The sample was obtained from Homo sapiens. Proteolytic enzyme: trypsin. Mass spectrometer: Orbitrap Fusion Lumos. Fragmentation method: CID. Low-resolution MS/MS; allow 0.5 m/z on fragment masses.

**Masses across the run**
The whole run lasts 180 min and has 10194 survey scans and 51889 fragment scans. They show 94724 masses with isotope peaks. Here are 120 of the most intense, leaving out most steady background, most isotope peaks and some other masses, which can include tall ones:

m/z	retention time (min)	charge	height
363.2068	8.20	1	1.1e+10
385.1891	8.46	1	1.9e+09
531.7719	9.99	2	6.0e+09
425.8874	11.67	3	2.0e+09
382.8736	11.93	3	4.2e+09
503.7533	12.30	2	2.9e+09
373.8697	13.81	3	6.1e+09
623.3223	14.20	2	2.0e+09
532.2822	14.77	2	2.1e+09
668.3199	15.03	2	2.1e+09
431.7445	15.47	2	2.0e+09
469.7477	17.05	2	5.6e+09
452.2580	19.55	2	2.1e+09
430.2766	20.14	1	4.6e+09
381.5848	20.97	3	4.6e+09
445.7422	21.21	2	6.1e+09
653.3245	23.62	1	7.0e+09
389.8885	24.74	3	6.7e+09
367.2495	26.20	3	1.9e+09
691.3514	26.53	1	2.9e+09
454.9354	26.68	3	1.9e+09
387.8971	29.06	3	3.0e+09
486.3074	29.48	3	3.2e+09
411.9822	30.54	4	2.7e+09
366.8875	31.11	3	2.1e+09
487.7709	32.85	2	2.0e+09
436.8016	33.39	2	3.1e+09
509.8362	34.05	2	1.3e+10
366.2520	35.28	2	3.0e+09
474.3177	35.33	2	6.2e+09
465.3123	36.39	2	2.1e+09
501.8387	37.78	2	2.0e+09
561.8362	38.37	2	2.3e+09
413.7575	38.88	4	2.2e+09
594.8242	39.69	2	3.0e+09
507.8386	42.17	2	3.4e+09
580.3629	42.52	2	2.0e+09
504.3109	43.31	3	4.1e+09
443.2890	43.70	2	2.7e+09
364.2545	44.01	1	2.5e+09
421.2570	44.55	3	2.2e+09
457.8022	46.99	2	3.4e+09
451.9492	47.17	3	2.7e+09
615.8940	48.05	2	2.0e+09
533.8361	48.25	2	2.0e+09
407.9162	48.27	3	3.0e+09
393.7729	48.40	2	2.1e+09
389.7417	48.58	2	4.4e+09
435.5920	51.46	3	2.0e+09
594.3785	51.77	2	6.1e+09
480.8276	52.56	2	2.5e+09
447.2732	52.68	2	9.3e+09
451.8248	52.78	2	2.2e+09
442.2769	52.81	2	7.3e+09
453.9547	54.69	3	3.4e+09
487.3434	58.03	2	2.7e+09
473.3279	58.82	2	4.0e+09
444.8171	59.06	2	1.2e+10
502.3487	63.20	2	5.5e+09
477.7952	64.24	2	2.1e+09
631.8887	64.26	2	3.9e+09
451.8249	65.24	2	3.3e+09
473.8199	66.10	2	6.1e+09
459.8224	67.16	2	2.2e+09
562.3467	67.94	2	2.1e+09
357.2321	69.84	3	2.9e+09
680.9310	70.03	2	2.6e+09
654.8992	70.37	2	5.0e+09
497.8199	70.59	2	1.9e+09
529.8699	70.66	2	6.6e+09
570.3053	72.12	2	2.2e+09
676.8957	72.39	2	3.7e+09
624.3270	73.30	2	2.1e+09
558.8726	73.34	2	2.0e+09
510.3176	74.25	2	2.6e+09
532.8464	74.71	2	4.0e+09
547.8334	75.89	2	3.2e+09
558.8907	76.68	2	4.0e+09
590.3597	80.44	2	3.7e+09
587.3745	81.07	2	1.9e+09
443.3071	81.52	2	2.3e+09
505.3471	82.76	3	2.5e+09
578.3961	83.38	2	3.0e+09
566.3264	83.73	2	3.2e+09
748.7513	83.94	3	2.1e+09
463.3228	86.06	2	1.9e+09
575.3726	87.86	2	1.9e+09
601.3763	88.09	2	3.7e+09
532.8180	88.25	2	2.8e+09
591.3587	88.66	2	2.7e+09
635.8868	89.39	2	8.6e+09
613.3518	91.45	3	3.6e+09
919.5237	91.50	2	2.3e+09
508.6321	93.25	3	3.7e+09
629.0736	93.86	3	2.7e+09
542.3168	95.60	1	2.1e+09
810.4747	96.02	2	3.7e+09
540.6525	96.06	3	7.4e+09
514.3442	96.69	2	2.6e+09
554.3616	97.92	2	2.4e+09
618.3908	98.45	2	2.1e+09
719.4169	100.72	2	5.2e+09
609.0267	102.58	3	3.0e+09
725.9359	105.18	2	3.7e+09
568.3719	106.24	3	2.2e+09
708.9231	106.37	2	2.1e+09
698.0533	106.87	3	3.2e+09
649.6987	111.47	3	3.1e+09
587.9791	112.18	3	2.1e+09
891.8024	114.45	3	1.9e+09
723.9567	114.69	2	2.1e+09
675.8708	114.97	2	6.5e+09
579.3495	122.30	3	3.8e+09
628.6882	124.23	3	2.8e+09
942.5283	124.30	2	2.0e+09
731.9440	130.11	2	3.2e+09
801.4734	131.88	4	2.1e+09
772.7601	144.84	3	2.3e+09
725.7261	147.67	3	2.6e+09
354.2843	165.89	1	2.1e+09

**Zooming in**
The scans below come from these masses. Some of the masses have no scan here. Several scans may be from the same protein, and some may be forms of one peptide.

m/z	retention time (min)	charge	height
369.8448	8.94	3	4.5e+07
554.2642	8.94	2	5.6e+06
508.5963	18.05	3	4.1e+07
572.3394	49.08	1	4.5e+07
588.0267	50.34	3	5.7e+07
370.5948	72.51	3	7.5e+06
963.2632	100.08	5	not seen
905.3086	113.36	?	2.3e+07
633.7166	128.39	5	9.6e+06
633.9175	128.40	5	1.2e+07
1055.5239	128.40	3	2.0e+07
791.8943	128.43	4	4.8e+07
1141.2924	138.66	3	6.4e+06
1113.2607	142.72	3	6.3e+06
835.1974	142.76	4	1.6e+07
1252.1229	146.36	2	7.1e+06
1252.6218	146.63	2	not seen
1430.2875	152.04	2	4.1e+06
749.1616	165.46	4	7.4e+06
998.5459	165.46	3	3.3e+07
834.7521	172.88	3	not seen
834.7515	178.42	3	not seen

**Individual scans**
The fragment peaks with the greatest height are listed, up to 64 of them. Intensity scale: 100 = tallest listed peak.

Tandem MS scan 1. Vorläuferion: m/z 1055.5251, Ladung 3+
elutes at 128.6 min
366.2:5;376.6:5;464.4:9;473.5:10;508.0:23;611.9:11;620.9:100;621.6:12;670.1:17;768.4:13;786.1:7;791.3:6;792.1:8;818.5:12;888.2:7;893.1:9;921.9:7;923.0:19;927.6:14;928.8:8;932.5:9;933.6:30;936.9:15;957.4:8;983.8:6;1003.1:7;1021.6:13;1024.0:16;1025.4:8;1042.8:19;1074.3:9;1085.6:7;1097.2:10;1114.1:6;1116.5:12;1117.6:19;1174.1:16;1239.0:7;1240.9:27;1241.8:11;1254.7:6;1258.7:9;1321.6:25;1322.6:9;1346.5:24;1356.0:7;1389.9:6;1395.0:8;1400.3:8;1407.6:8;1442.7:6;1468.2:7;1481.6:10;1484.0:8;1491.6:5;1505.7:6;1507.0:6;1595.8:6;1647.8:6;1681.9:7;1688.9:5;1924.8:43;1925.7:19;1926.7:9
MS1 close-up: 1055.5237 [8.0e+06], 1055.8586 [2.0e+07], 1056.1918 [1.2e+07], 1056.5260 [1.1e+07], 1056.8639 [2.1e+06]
Candidate peptides:
1. (tmt)-WSWEDWSDC(cam)LSQDPESPK(tmt)PK(tmt), probability 99%
What each peak is: 376.6 [y1+], 473.5 [y2+], 927.6 [y4+], 464.4 [y4++], 508.0 [y5++], 1240.9 [y7+], 620.9 [y7++], 1356.0 [y8+], 1484.0 [y9+], 786.1 [y10++], 923.0 [y12++], 1024.0 [y14++], 1116.5 [y15++], 1174.1 [y16++], 1239.0 [y17++], 888.2 [y18+++], 818.5 [b4+], 933.6 [b5+], 1321.6 [b8+], 1481.6 [b9+], 1681.9 [b11+], 1924.8 [b13+], 1346.5 [b18++], 1395.0 [b19++], 928.8 [y4+ isotope], 1241.8 [y7+ isotope], 1322.6 [b8+ isotope], 1925.7 [b13+ isotope]

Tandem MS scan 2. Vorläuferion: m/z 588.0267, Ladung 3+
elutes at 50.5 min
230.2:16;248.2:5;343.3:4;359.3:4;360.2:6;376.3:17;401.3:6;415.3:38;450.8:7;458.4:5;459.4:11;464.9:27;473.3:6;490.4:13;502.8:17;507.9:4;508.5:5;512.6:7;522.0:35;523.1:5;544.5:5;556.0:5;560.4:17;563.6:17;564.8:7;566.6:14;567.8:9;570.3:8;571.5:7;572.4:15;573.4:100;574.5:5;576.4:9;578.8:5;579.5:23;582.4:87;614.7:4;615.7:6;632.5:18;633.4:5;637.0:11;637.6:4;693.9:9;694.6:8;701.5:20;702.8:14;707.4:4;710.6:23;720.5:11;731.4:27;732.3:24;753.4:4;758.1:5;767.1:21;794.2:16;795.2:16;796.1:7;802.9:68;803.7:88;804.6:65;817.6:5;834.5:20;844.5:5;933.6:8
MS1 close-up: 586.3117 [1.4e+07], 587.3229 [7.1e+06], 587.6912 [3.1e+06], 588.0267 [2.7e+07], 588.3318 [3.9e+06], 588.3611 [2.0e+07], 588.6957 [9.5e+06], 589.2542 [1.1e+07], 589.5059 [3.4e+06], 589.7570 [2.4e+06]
Candidate peptides:
1. (tmt)-IK(tmt)EVNETNK(tmt), probability 99%
What each peak is: 376.3 [y1+], 490.4 [y2+], 720.5 [y4+], 834.5 [y5+], 933.6 [y6+], 710.6 [y8++], 343.3 [b1+], 415.3 [b3++], 464.9 [b4++], 522.0 [b5++], 637.0 [b7++], 693.9 [b8++], 359.3 [y1-NH3+], 473.3 [y2-NH3+], 701.5 [y8-H2O++], 582.4 [precursor-H2O+++]

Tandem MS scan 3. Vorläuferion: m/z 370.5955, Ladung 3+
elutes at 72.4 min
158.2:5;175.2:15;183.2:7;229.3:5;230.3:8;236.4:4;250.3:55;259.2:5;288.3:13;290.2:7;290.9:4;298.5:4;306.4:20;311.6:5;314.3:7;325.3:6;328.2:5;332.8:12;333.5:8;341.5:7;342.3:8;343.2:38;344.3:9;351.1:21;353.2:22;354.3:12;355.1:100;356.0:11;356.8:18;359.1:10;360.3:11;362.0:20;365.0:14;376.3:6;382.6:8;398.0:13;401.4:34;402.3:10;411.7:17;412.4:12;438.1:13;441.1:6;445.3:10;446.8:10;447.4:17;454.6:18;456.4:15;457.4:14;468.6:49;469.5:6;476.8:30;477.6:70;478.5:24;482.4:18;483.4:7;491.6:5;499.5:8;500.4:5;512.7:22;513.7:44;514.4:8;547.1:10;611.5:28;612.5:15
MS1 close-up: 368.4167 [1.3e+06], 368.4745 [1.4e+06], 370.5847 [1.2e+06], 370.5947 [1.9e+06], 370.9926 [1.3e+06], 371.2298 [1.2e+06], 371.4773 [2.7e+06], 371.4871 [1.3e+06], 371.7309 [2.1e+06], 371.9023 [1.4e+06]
Candidate peptides:
1. (tmt)-LRPIILR, probability 85%
What each peak is: 175.2 [y1+], 288.3 [y2+], 401.4 [y3+], 514.4 [y4+], 611.5 [y5+], 306.4 [y5++], 343.2 [b1+], 499.5 [b2+], 250.3 [b2++], 355.1 [b4++], 468.6 [b6++], 158.2 [y1-NH3+], 482.4 [b2-NH3+], 365.0 [precursor-H2O+++], 402.3 [y3+ isotope], 483.4 [b2-NH3+ isotope], 612.5 [y5+ isotope]

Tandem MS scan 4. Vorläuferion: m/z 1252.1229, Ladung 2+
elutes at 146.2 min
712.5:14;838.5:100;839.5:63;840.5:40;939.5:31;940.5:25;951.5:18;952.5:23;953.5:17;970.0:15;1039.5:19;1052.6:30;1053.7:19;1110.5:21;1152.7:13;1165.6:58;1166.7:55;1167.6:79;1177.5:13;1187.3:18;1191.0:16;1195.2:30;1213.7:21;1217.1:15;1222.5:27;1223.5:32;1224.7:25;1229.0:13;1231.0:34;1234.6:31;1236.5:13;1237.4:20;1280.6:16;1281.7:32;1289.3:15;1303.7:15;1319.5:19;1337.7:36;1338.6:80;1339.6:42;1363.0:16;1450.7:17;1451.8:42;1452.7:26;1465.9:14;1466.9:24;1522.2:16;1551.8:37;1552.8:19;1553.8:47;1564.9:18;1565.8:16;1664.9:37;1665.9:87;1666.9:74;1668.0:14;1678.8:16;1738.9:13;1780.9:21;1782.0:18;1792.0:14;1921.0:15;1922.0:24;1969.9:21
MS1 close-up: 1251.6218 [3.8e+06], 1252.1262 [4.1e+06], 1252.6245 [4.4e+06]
Candidate peptides:
1. (tmt)-SSMGMDISAIDLIN(deam)IESFSSR, probability 55%
2. (tmt)-SSMGMDISAIDLINIESFSSR picked at isotope +1, probability 35%
What each peak is (first sequence): 712.5 [y6+], 940.5 [y8+], 1281.7 [y11+], 1465.9 [y13+], 1552.8 [y14+], 1665.9 [y15+], 1780.9 [y16+], 838.5 [b6+], 951.5 [b7+], 1222.5 [b10+], 1337.7 [b11+], 1450.7 [b12+], 1678.8 [b14+], 1792.0 [b15+], 1921.0 [b16+], 839.5 [b6+ isotope], 1666.9 [y15+ isotope], 1782.0 [y16+ isotope]

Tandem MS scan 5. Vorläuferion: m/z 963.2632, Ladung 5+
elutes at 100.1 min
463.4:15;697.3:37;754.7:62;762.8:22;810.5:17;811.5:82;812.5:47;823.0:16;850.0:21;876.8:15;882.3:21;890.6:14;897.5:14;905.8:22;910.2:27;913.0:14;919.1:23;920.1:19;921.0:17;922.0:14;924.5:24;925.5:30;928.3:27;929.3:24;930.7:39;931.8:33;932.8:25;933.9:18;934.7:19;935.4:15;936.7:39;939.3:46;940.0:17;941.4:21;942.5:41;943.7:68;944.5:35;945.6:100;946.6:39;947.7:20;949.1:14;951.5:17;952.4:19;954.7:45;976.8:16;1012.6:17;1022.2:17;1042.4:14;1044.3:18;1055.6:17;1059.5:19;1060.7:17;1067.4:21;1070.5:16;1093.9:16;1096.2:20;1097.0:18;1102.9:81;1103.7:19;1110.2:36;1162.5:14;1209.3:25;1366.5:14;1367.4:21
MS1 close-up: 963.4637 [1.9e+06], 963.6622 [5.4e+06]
Candidate peptides: no reliable match

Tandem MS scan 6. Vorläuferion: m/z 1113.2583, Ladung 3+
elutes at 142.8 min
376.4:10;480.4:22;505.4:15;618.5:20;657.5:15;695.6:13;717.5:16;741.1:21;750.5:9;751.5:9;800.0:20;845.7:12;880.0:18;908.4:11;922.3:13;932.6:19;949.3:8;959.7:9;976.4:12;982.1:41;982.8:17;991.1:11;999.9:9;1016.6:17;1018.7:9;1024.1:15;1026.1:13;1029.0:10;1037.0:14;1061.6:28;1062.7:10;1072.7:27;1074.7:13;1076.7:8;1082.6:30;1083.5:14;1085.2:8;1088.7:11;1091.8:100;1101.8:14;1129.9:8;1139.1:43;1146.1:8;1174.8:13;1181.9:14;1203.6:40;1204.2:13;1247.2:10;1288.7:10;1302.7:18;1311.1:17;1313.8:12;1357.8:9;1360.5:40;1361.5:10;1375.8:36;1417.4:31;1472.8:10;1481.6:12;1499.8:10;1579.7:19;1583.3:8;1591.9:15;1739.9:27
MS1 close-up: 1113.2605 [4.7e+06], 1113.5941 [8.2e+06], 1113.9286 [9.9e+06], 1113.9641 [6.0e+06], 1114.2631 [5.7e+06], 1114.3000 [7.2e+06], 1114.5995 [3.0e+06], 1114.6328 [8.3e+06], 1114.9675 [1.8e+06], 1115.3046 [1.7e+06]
Candidate peptides:
1. (tmt)-K(tmt)AEGDLGPSWVC(cam)GFSNLESQVLEK(tmt), probability 99%
What each peak is: 376.4 [y1+], 505.4 [y2+], 618.5 [y3+], 717.5 [y4+], 845.7 [y5+], 932.6 [y6+], 1061.6 [y7+], 1174.8 [y8+], 1288.7 [y9+], 1375.8 [y10+], 1739.9 [y13+], 959.7 [b5+], 480.4 [b5++], 1072.7 [b6+], 1313.8 [b9+], 657.5 [b9++], 1499.8 [b10+], 750.5 [b10++], 800.0 [b11++], 880.0 [b12++], 908.4 [b13++], 982.1 [b14++], 1082.6 [b16++], 1139.1 [b17++], 1203.6 [b18++], 1247.2 [b19++], 1311.1 [b20++], 1360.5 [b21++], 1417.4 [b22++], 1357.8 [y10-H2O+], 1016.6 [b15-H2O++], 1472.8 [b23-H2O++], 1062.7 [y7+ isotope]

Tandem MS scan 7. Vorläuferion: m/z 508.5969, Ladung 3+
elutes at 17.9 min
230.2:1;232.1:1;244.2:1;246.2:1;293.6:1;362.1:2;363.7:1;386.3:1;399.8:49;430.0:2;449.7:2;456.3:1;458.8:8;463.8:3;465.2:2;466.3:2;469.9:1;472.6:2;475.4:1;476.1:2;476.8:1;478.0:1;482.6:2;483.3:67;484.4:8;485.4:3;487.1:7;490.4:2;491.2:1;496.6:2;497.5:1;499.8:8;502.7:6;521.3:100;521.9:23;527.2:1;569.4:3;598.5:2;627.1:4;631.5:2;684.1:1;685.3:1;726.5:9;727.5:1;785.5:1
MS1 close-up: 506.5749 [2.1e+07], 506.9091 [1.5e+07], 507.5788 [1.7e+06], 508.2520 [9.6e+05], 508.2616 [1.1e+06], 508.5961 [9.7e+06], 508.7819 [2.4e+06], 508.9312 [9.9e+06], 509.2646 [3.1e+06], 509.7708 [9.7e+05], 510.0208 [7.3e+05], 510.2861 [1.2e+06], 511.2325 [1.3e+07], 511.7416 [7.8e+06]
Candidate peptides:
1. (tmt)-REAPDQDPGGPR, probability 99%
What each peak is: 483.3 [y5+], 726.5 [y7+], 399.8 [b5++], 463.8 [b6++], 521.3 [b7++], 627.1 [b10++], 465.2 [y5-H2O+], 569.4 [b3-NH3+], 502.7 [precursor-H2O+++], 484.4 [y5+ isotope], 727.5 [y7+ isotope]

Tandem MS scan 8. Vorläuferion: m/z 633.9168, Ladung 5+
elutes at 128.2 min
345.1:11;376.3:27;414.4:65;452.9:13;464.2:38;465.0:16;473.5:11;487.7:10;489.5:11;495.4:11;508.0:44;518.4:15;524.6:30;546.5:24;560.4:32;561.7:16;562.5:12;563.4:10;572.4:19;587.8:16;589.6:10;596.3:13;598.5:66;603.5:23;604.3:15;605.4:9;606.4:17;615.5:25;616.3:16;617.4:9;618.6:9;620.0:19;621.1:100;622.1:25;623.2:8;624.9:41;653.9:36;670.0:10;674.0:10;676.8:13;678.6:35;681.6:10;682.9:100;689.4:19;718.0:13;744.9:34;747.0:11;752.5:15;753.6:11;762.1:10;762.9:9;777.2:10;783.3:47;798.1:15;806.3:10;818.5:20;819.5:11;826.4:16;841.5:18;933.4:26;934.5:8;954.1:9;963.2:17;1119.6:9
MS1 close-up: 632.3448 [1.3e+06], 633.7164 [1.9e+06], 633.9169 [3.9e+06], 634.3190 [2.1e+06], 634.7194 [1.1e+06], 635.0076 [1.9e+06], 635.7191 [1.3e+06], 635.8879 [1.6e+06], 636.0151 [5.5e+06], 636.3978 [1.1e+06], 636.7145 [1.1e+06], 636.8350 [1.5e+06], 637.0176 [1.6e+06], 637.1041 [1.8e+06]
Candidate peptides:
1. (tmt)-WSWEDWSDC(cam)LSQDPESPK(tmt)PK(tmt) picked at isotope +1, probability 98%
What each peak is: 376.3 [y1+], 473.5 [y2+], 508.0 [y5++], 621.1 [y7++], 678.6 [y8++], 524.6 [y10+++], 653.9 [y13+++], 682.9 [y14+++], 744.9 [y15+++], 783.3 [y16+++], 689.4 [b3+], 818.5 [b4+], 933.4 [b5+], 798.1 [b10++], 841.5 [b11++], 963.2 [b13++], 1119.6 [b6+ or b16++], 819.5 [b4+ isotope], 934.5 [b5+ isotope]

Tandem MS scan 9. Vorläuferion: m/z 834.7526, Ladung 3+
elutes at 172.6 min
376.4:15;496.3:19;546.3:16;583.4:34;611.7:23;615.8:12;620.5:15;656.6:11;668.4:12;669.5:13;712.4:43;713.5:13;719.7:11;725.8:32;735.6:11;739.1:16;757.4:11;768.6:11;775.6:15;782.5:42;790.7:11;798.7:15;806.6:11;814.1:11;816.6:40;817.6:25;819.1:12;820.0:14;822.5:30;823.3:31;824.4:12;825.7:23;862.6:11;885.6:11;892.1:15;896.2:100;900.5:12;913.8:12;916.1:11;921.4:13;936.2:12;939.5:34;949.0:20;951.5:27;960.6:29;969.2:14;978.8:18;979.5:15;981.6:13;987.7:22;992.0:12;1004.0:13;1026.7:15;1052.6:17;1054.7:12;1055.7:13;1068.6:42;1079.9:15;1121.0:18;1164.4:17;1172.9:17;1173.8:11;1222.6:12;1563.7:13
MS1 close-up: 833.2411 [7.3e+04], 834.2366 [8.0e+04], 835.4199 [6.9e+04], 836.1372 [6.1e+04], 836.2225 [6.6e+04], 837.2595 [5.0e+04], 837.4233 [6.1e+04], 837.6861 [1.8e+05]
Candidate peptides:
1. (tmt)-SSMGMDISAIDLINIESFSSR, probability 90%
What each peak is: 496.3 [y4+], 583.4 [y5+], 712.4 [y6+], 939.5 [y8+], 1052.6 [y9+], 951.5 [b7+], 1222.6 [b10+], 669.5 [b11++], 725.8 [b12++], 1563.7 [b13+], 782.5 [b13++], 896.2 [b15++], 960.6 [b16++], 1004.0 [b17++], 1121.0 [b19++], 1068.6 [b18-H2O++], 376.4 [a2+], 713.5 [y6+ isotope]

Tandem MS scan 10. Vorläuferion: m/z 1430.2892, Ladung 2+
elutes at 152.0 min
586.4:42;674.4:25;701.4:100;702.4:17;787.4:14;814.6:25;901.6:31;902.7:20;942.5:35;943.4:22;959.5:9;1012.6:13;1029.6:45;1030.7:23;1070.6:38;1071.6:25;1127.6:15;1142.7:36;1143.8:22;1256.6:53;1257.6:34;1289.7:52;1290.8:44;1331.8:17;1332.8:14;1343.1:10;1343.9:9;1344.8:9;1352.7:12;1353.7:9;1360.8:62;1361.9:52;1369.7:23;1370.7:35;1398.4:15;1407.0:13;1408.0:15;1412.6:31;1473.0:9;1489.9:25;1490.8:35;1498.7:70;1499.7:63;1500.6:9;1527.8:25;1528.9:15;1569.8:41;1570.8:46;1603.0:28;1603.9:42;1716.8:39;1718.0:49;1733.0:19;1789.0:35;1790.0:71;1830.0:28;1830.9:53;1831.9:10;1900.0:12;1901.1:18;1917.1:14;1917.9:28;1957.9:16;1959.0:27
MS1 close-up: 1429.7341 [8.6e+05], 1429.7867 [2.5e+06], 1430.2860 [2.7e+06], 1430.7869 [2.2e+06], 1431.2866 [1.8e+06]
Candidate peptides:
1. (tmt)-GAIDDLQQGELEAFIQNLNLAK(tmt) picked at isotope +1, probability 98%
What each peak is: 674.4 [y4+], 787.4 [y5+], 901.6 [y6+], 1029.6 [y7+], 1142.7 [y8+], 1289.7 [y9+], 1360.8 [y10+], 1489.9 [y11+], 1603.0 [y12+], 1789.0 [y14+], 1917.1 [y15+], 586.4 [b4+], 701.4 [b5+], 814.6 [b6+], 942.5 [b7+], 1070.6 [b8+], 1127.6 [b9+], 1256.6 [b10+], 1369.7 [b11+], 1498.7 [b12+], 1569.8 [b13+], 1716.8 [b14+], 1830.0 [b15+], 1957.9 [b16+], 1012.6 [y7-NH3+], 1900.0 [y15-NH3+], 1352.7 [b11-NH3+], 702.4 [b5+ isotope], 902.7 [y6+ isotope], 943.4 [b7+ isotope], 1030.7 [y7+ isotope], 1071.6 [b8+ isotope], 1143.8 [y8+ isotope], 1257.6 [b10+ isotope], 1290.8 [y9+ isotope], 1353.7 [b11-NH3+ isotope], 1361.9 [y10+ isotope], 1499.7 [b12+ isotope], 1570.8 [b13+ isotope], 1718.0 [b14+ isotope]

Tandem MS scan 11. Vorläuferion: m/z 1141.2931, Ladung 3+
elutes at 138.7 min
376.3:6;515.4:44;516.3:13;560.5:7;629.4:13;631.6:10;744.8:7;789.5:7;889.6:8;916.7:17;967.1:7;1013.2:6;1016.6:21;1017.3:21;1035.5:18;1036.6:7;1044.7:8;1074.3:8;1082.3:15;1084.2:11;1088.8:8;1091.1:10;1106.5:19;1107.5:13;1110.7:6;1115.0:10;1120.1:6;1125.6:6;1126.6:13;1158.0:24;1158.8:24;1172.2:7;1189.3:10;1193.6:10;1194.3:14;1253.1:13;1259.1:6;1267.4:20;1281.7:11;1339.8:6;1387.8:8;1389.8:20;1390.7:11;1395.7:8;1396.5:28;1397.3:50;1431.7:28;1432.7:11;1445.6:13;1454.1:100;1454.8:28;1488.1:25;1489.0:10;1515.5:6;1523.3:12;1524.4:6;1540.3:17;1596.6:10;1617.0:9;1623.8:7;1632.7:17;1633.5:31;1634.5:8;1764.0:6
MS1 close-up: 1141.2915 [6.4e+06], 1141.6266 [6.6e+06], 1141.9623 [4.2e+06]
Candidate peptides: no peptide assigned

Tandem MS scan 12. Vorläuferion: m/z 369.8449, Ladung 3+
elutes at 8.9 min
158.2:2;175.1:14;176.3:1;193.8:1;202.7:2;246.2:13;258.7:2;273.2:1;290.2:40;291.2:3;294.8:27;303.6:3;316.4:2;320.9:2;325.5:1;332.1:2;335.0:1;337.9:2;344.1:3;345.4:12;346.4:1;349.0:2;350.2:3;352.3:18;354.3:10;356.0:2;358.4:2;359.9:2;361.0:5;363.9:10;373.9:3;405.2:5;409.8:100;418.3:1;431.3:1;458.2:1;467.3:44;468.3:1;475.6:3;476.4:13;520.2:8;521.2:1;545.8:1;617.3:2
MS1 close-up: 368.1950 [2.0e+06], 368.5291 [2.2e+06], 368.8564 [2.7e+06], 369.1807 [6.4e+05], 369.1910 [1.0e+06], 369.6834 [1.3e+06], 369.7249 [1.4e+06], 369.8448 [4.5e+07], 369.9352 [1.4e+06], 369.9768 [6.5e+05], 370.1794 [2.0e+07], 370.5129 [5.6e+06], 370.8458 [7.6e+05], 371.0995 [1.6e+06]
Candidate peptides:
1. (tmt)-RSDDDDR, probability 99%
What each peak is: 175.1 [y1+], 290.2 [y2+], 405.2 [y3+], 520.2 [y4+], 294.8 [b3++], 352.3 [b4++], 409.8 [b5++], 467.3 [b6++], 617.3 [y5-H2O+], 363.9 [precursor-H2O+++], 521.2 [y4+ isotope]

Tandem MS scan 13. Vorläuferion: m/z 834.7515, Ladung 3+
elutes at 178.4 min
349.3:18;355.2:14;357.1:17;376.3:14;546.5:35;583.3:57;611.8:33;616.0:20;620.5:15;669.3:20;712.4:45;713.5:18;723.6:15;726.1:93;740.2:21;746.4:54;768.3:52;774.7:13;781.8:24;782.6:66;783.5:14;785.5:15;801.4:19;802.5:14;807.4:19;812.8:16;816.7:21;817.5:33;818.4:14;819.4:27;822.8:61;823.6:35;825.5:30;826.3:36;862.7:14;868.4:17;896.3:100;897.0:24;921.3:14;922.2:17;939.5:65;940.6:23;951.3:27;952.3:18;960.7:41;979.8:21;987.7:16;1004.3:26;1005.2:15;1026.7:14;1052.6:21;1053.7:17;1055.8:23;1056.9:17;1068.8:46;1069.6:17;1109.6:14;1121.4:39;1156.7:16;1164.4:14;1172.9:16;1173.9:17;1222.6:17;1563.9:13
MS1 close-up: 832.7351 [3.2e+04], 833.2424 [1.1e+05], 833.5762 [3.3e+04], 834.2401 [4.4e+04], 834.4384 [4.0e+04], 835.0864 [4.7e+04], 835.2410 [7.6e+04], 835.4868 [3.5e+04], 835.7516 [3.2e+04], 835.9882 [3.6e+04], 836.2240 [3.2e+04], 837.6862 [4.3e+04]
The same precursor as scan 9, but 6 min later. Shared peaks include that scan's b15++, b16++, b17++, b19++, y5+, y6+, y8+ and y9+.
Candidate peptides:
1. (tmt)-SSMGMDISAIDLINIESFSSR, probability 99%
What each peak is: 349.3 [y3+], 583.3 [y5+], 712.4 [y6+], 825.5 [y7+], 939.5 [y8+], 1052.6 [y9+], 1109.6 [b9+], 1222.6 [b10+], 611.8 [b10++], 669.3 [b11++], 726.1 [b12++], 1563.9 [b13+], 782.6 [b13++], 896.3 [b15++], 960.7 [b16++], 1004.3 [b17++], 1121.4 [b19++], 807.4 [y7-H2O+], 1068.8 [b18-H2O++], 376.3 [a2+], 713.5 [y6+ isotope], 940.6 [y8+ isotope], 1053.7 [y9+ isotope]

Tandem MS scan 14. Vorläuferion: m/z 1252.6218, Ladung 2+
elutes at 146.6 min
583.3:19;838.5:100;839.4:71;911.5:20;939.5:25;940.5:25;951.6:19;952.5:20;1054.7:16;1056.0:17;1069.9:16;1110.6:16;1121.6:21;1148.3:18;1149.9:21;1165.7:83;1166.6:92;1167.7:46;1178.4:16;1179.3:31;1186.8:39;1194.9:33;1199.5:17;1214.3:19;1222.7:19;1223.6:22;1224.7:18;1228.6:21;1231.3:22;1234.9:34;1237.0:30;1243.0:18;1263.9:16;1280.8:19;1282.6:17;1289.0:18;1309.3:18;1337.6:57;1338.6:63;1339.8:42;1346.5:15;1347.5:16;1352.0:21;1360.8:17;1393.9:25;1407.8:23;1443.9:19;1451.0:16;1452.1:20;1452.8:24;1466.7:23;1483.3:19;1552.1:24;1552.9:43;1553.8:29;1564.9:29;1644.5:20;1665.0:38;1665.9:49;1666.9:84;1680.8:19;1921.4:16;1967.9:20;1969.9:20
Candidate peptides:
1. (tmt)-SSMGMDISAIDLINIESFSSR picked at isotope +2, probability 85%
What each peak is: 583.3 [y5+], 939.5 [y8+], 1165.7 [y10+], 1280.8 [y11+], 1393.9 [y12+], 1552.1 [y14+], 1665.0 [y15+], 1967.9 [y18+], 838.5 [b6+], 951.6 [b7+], 1222.7 [b10+], 1337.6 [b11+], 1451.0 [b12+], 1243.0 [precursor-H2O++]

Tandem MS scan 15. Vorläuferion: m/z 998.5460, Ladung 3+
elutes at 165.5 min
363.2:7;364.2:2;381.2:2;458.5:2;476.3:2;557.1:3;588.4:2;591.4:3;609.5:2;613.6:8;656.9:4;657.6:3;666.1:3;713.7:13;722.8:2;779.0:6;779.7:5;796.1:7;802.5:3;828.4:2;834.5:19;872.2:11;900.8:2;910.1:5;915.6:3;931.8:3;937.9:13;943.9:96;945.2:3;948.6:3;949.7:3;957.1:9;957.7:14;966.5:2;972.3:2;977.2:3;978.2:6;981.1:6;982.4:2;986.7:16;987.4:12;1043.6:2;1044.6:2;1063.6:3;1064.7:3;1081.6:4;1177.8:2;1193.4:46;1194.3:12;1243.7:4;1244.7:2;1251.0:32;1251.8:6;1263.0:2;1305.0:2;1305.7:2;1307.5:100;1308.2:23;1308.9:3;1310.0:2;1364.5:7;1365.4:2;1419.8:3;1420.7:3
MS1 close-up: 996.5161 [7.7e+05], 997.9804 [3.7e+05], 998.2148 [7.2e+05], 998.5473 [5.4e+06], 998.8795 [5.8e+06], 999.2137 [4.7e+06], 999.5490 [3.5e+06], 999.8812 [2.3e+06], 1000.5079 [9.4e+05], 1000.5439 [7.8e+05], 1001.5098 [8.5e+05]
Candidate peptides:
1. (tmt)-VDNMIIQSISLLDQLDK(tmt)DINTF, probability 99%
What each peak is: 381.2 [y3+], 966.5 [y6+], 1081.6 [y7+], 802.5 [b5+], 915.6 [b6+], 1043.6 [b7+], 1243.7 [b9+], 779.0 [b12++], 957.1 [b15++], 1193.4 [b17++], 1251.0 [b18++], 1307.5 [b19++], 1364.5 [b20++], 363.2 [y3-H2O+], 476.3 [y4-H2O+], 1063.6 [y7-H2O+], 713.7 [b11-H2O++], 1044.6 [b7+ isotope], 1064.7 [y7-H2O+ isotope], 1244.7 [b9+ isotope]

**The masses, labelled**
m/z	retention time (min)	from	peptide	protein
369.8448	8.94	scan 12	(tmt)-RSDDDDR	NCBP1
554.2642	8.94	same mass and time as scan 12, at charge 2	(tmt)-RSDDDDR	NCBP1
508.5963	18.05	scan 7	(tmt)-REAPDQDPGGPR	DUS2
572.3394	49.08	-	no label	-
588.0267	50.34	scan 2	(tmt)-IK(tmt)EVNETNK(tmt)	TRIM33
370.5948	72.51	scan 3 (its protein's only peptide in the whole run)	(tmt)-LRPIILR	PPP1R3D (rests on one peptide)
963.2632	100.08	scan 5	no label	-
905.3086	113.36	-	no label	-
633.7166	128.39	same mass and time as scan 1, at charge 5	(tmt)-WSWEDWSDC(cam)LSQDPESPK(tmt)PK(tmt)	NCBP1
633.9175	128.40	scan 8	(tmt)-WSWEDWSDC(cam)LSQDPESPK(tmt)PK(tmt) picked at isotope +1	NCBP1
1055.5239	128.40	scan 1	(tmt)-WSWEDWSDC(cam)LSQDPESPK(tmt)PK(tmt)	NCBP1
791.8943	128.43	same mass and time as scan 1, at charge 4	(tmt)-WSWEDWSDC(cam)LSQDPESPK(tmt)PK(tmt)	NCBP1
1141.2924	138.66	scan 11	no label	-
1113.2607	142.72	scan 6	(tmt)-K(tmt)AEGDLGPSWVC(cam)GFSNLESQVLEK(tmt)	TBCC
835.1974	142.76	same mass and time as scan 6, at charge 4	(tmt)-K(tmt)AEGDLGPSWVC(cam)GFSNLESQVLEK(tmt)	TBCC
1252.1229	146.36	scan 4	(tmt)-SSMGMDISAIDLIN(deam)IESFSSR (uncertain)	NOP56
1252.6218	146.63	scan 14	(tmt)-SSMGMDISAIDLINIESFSSR picked at isotope +2	NOP56
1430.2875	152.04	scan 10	(tmt)-GAIDDLQQGELEAFIQNLNLAK(tmt) picked at isotope +1	CEBPZ
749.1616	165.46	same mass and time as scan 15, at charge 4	(tmt)-VDNMIIQSISLLDQLDK(tmt)DINTF	NOP56
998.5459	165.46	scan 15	(tmt)-VDNMIIQSISLLDQLDK(tmt)DINTF	NOP56
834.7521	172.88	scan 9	(tmt)-SSMGMDISAIDLINIESFSSR	NOP56
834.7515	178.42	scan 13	(tmt)-SSMGMDISAIDLINIESFSSR	NOP56

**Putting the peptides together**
- Scans 1, 8 and 12: 2 peptides of Nuclear cap-binding protein subunit 1 (NCBP1, Q09161). These scans cover residues 428-447 and 673-679 of its 790 residues.
- Scans 4, 9, 13, 14 and 15: 2 peptides of Nucleolar protein 56 (NOP56, O00567). These scans cover residues 164-185 and 250-270 of its 594 residues.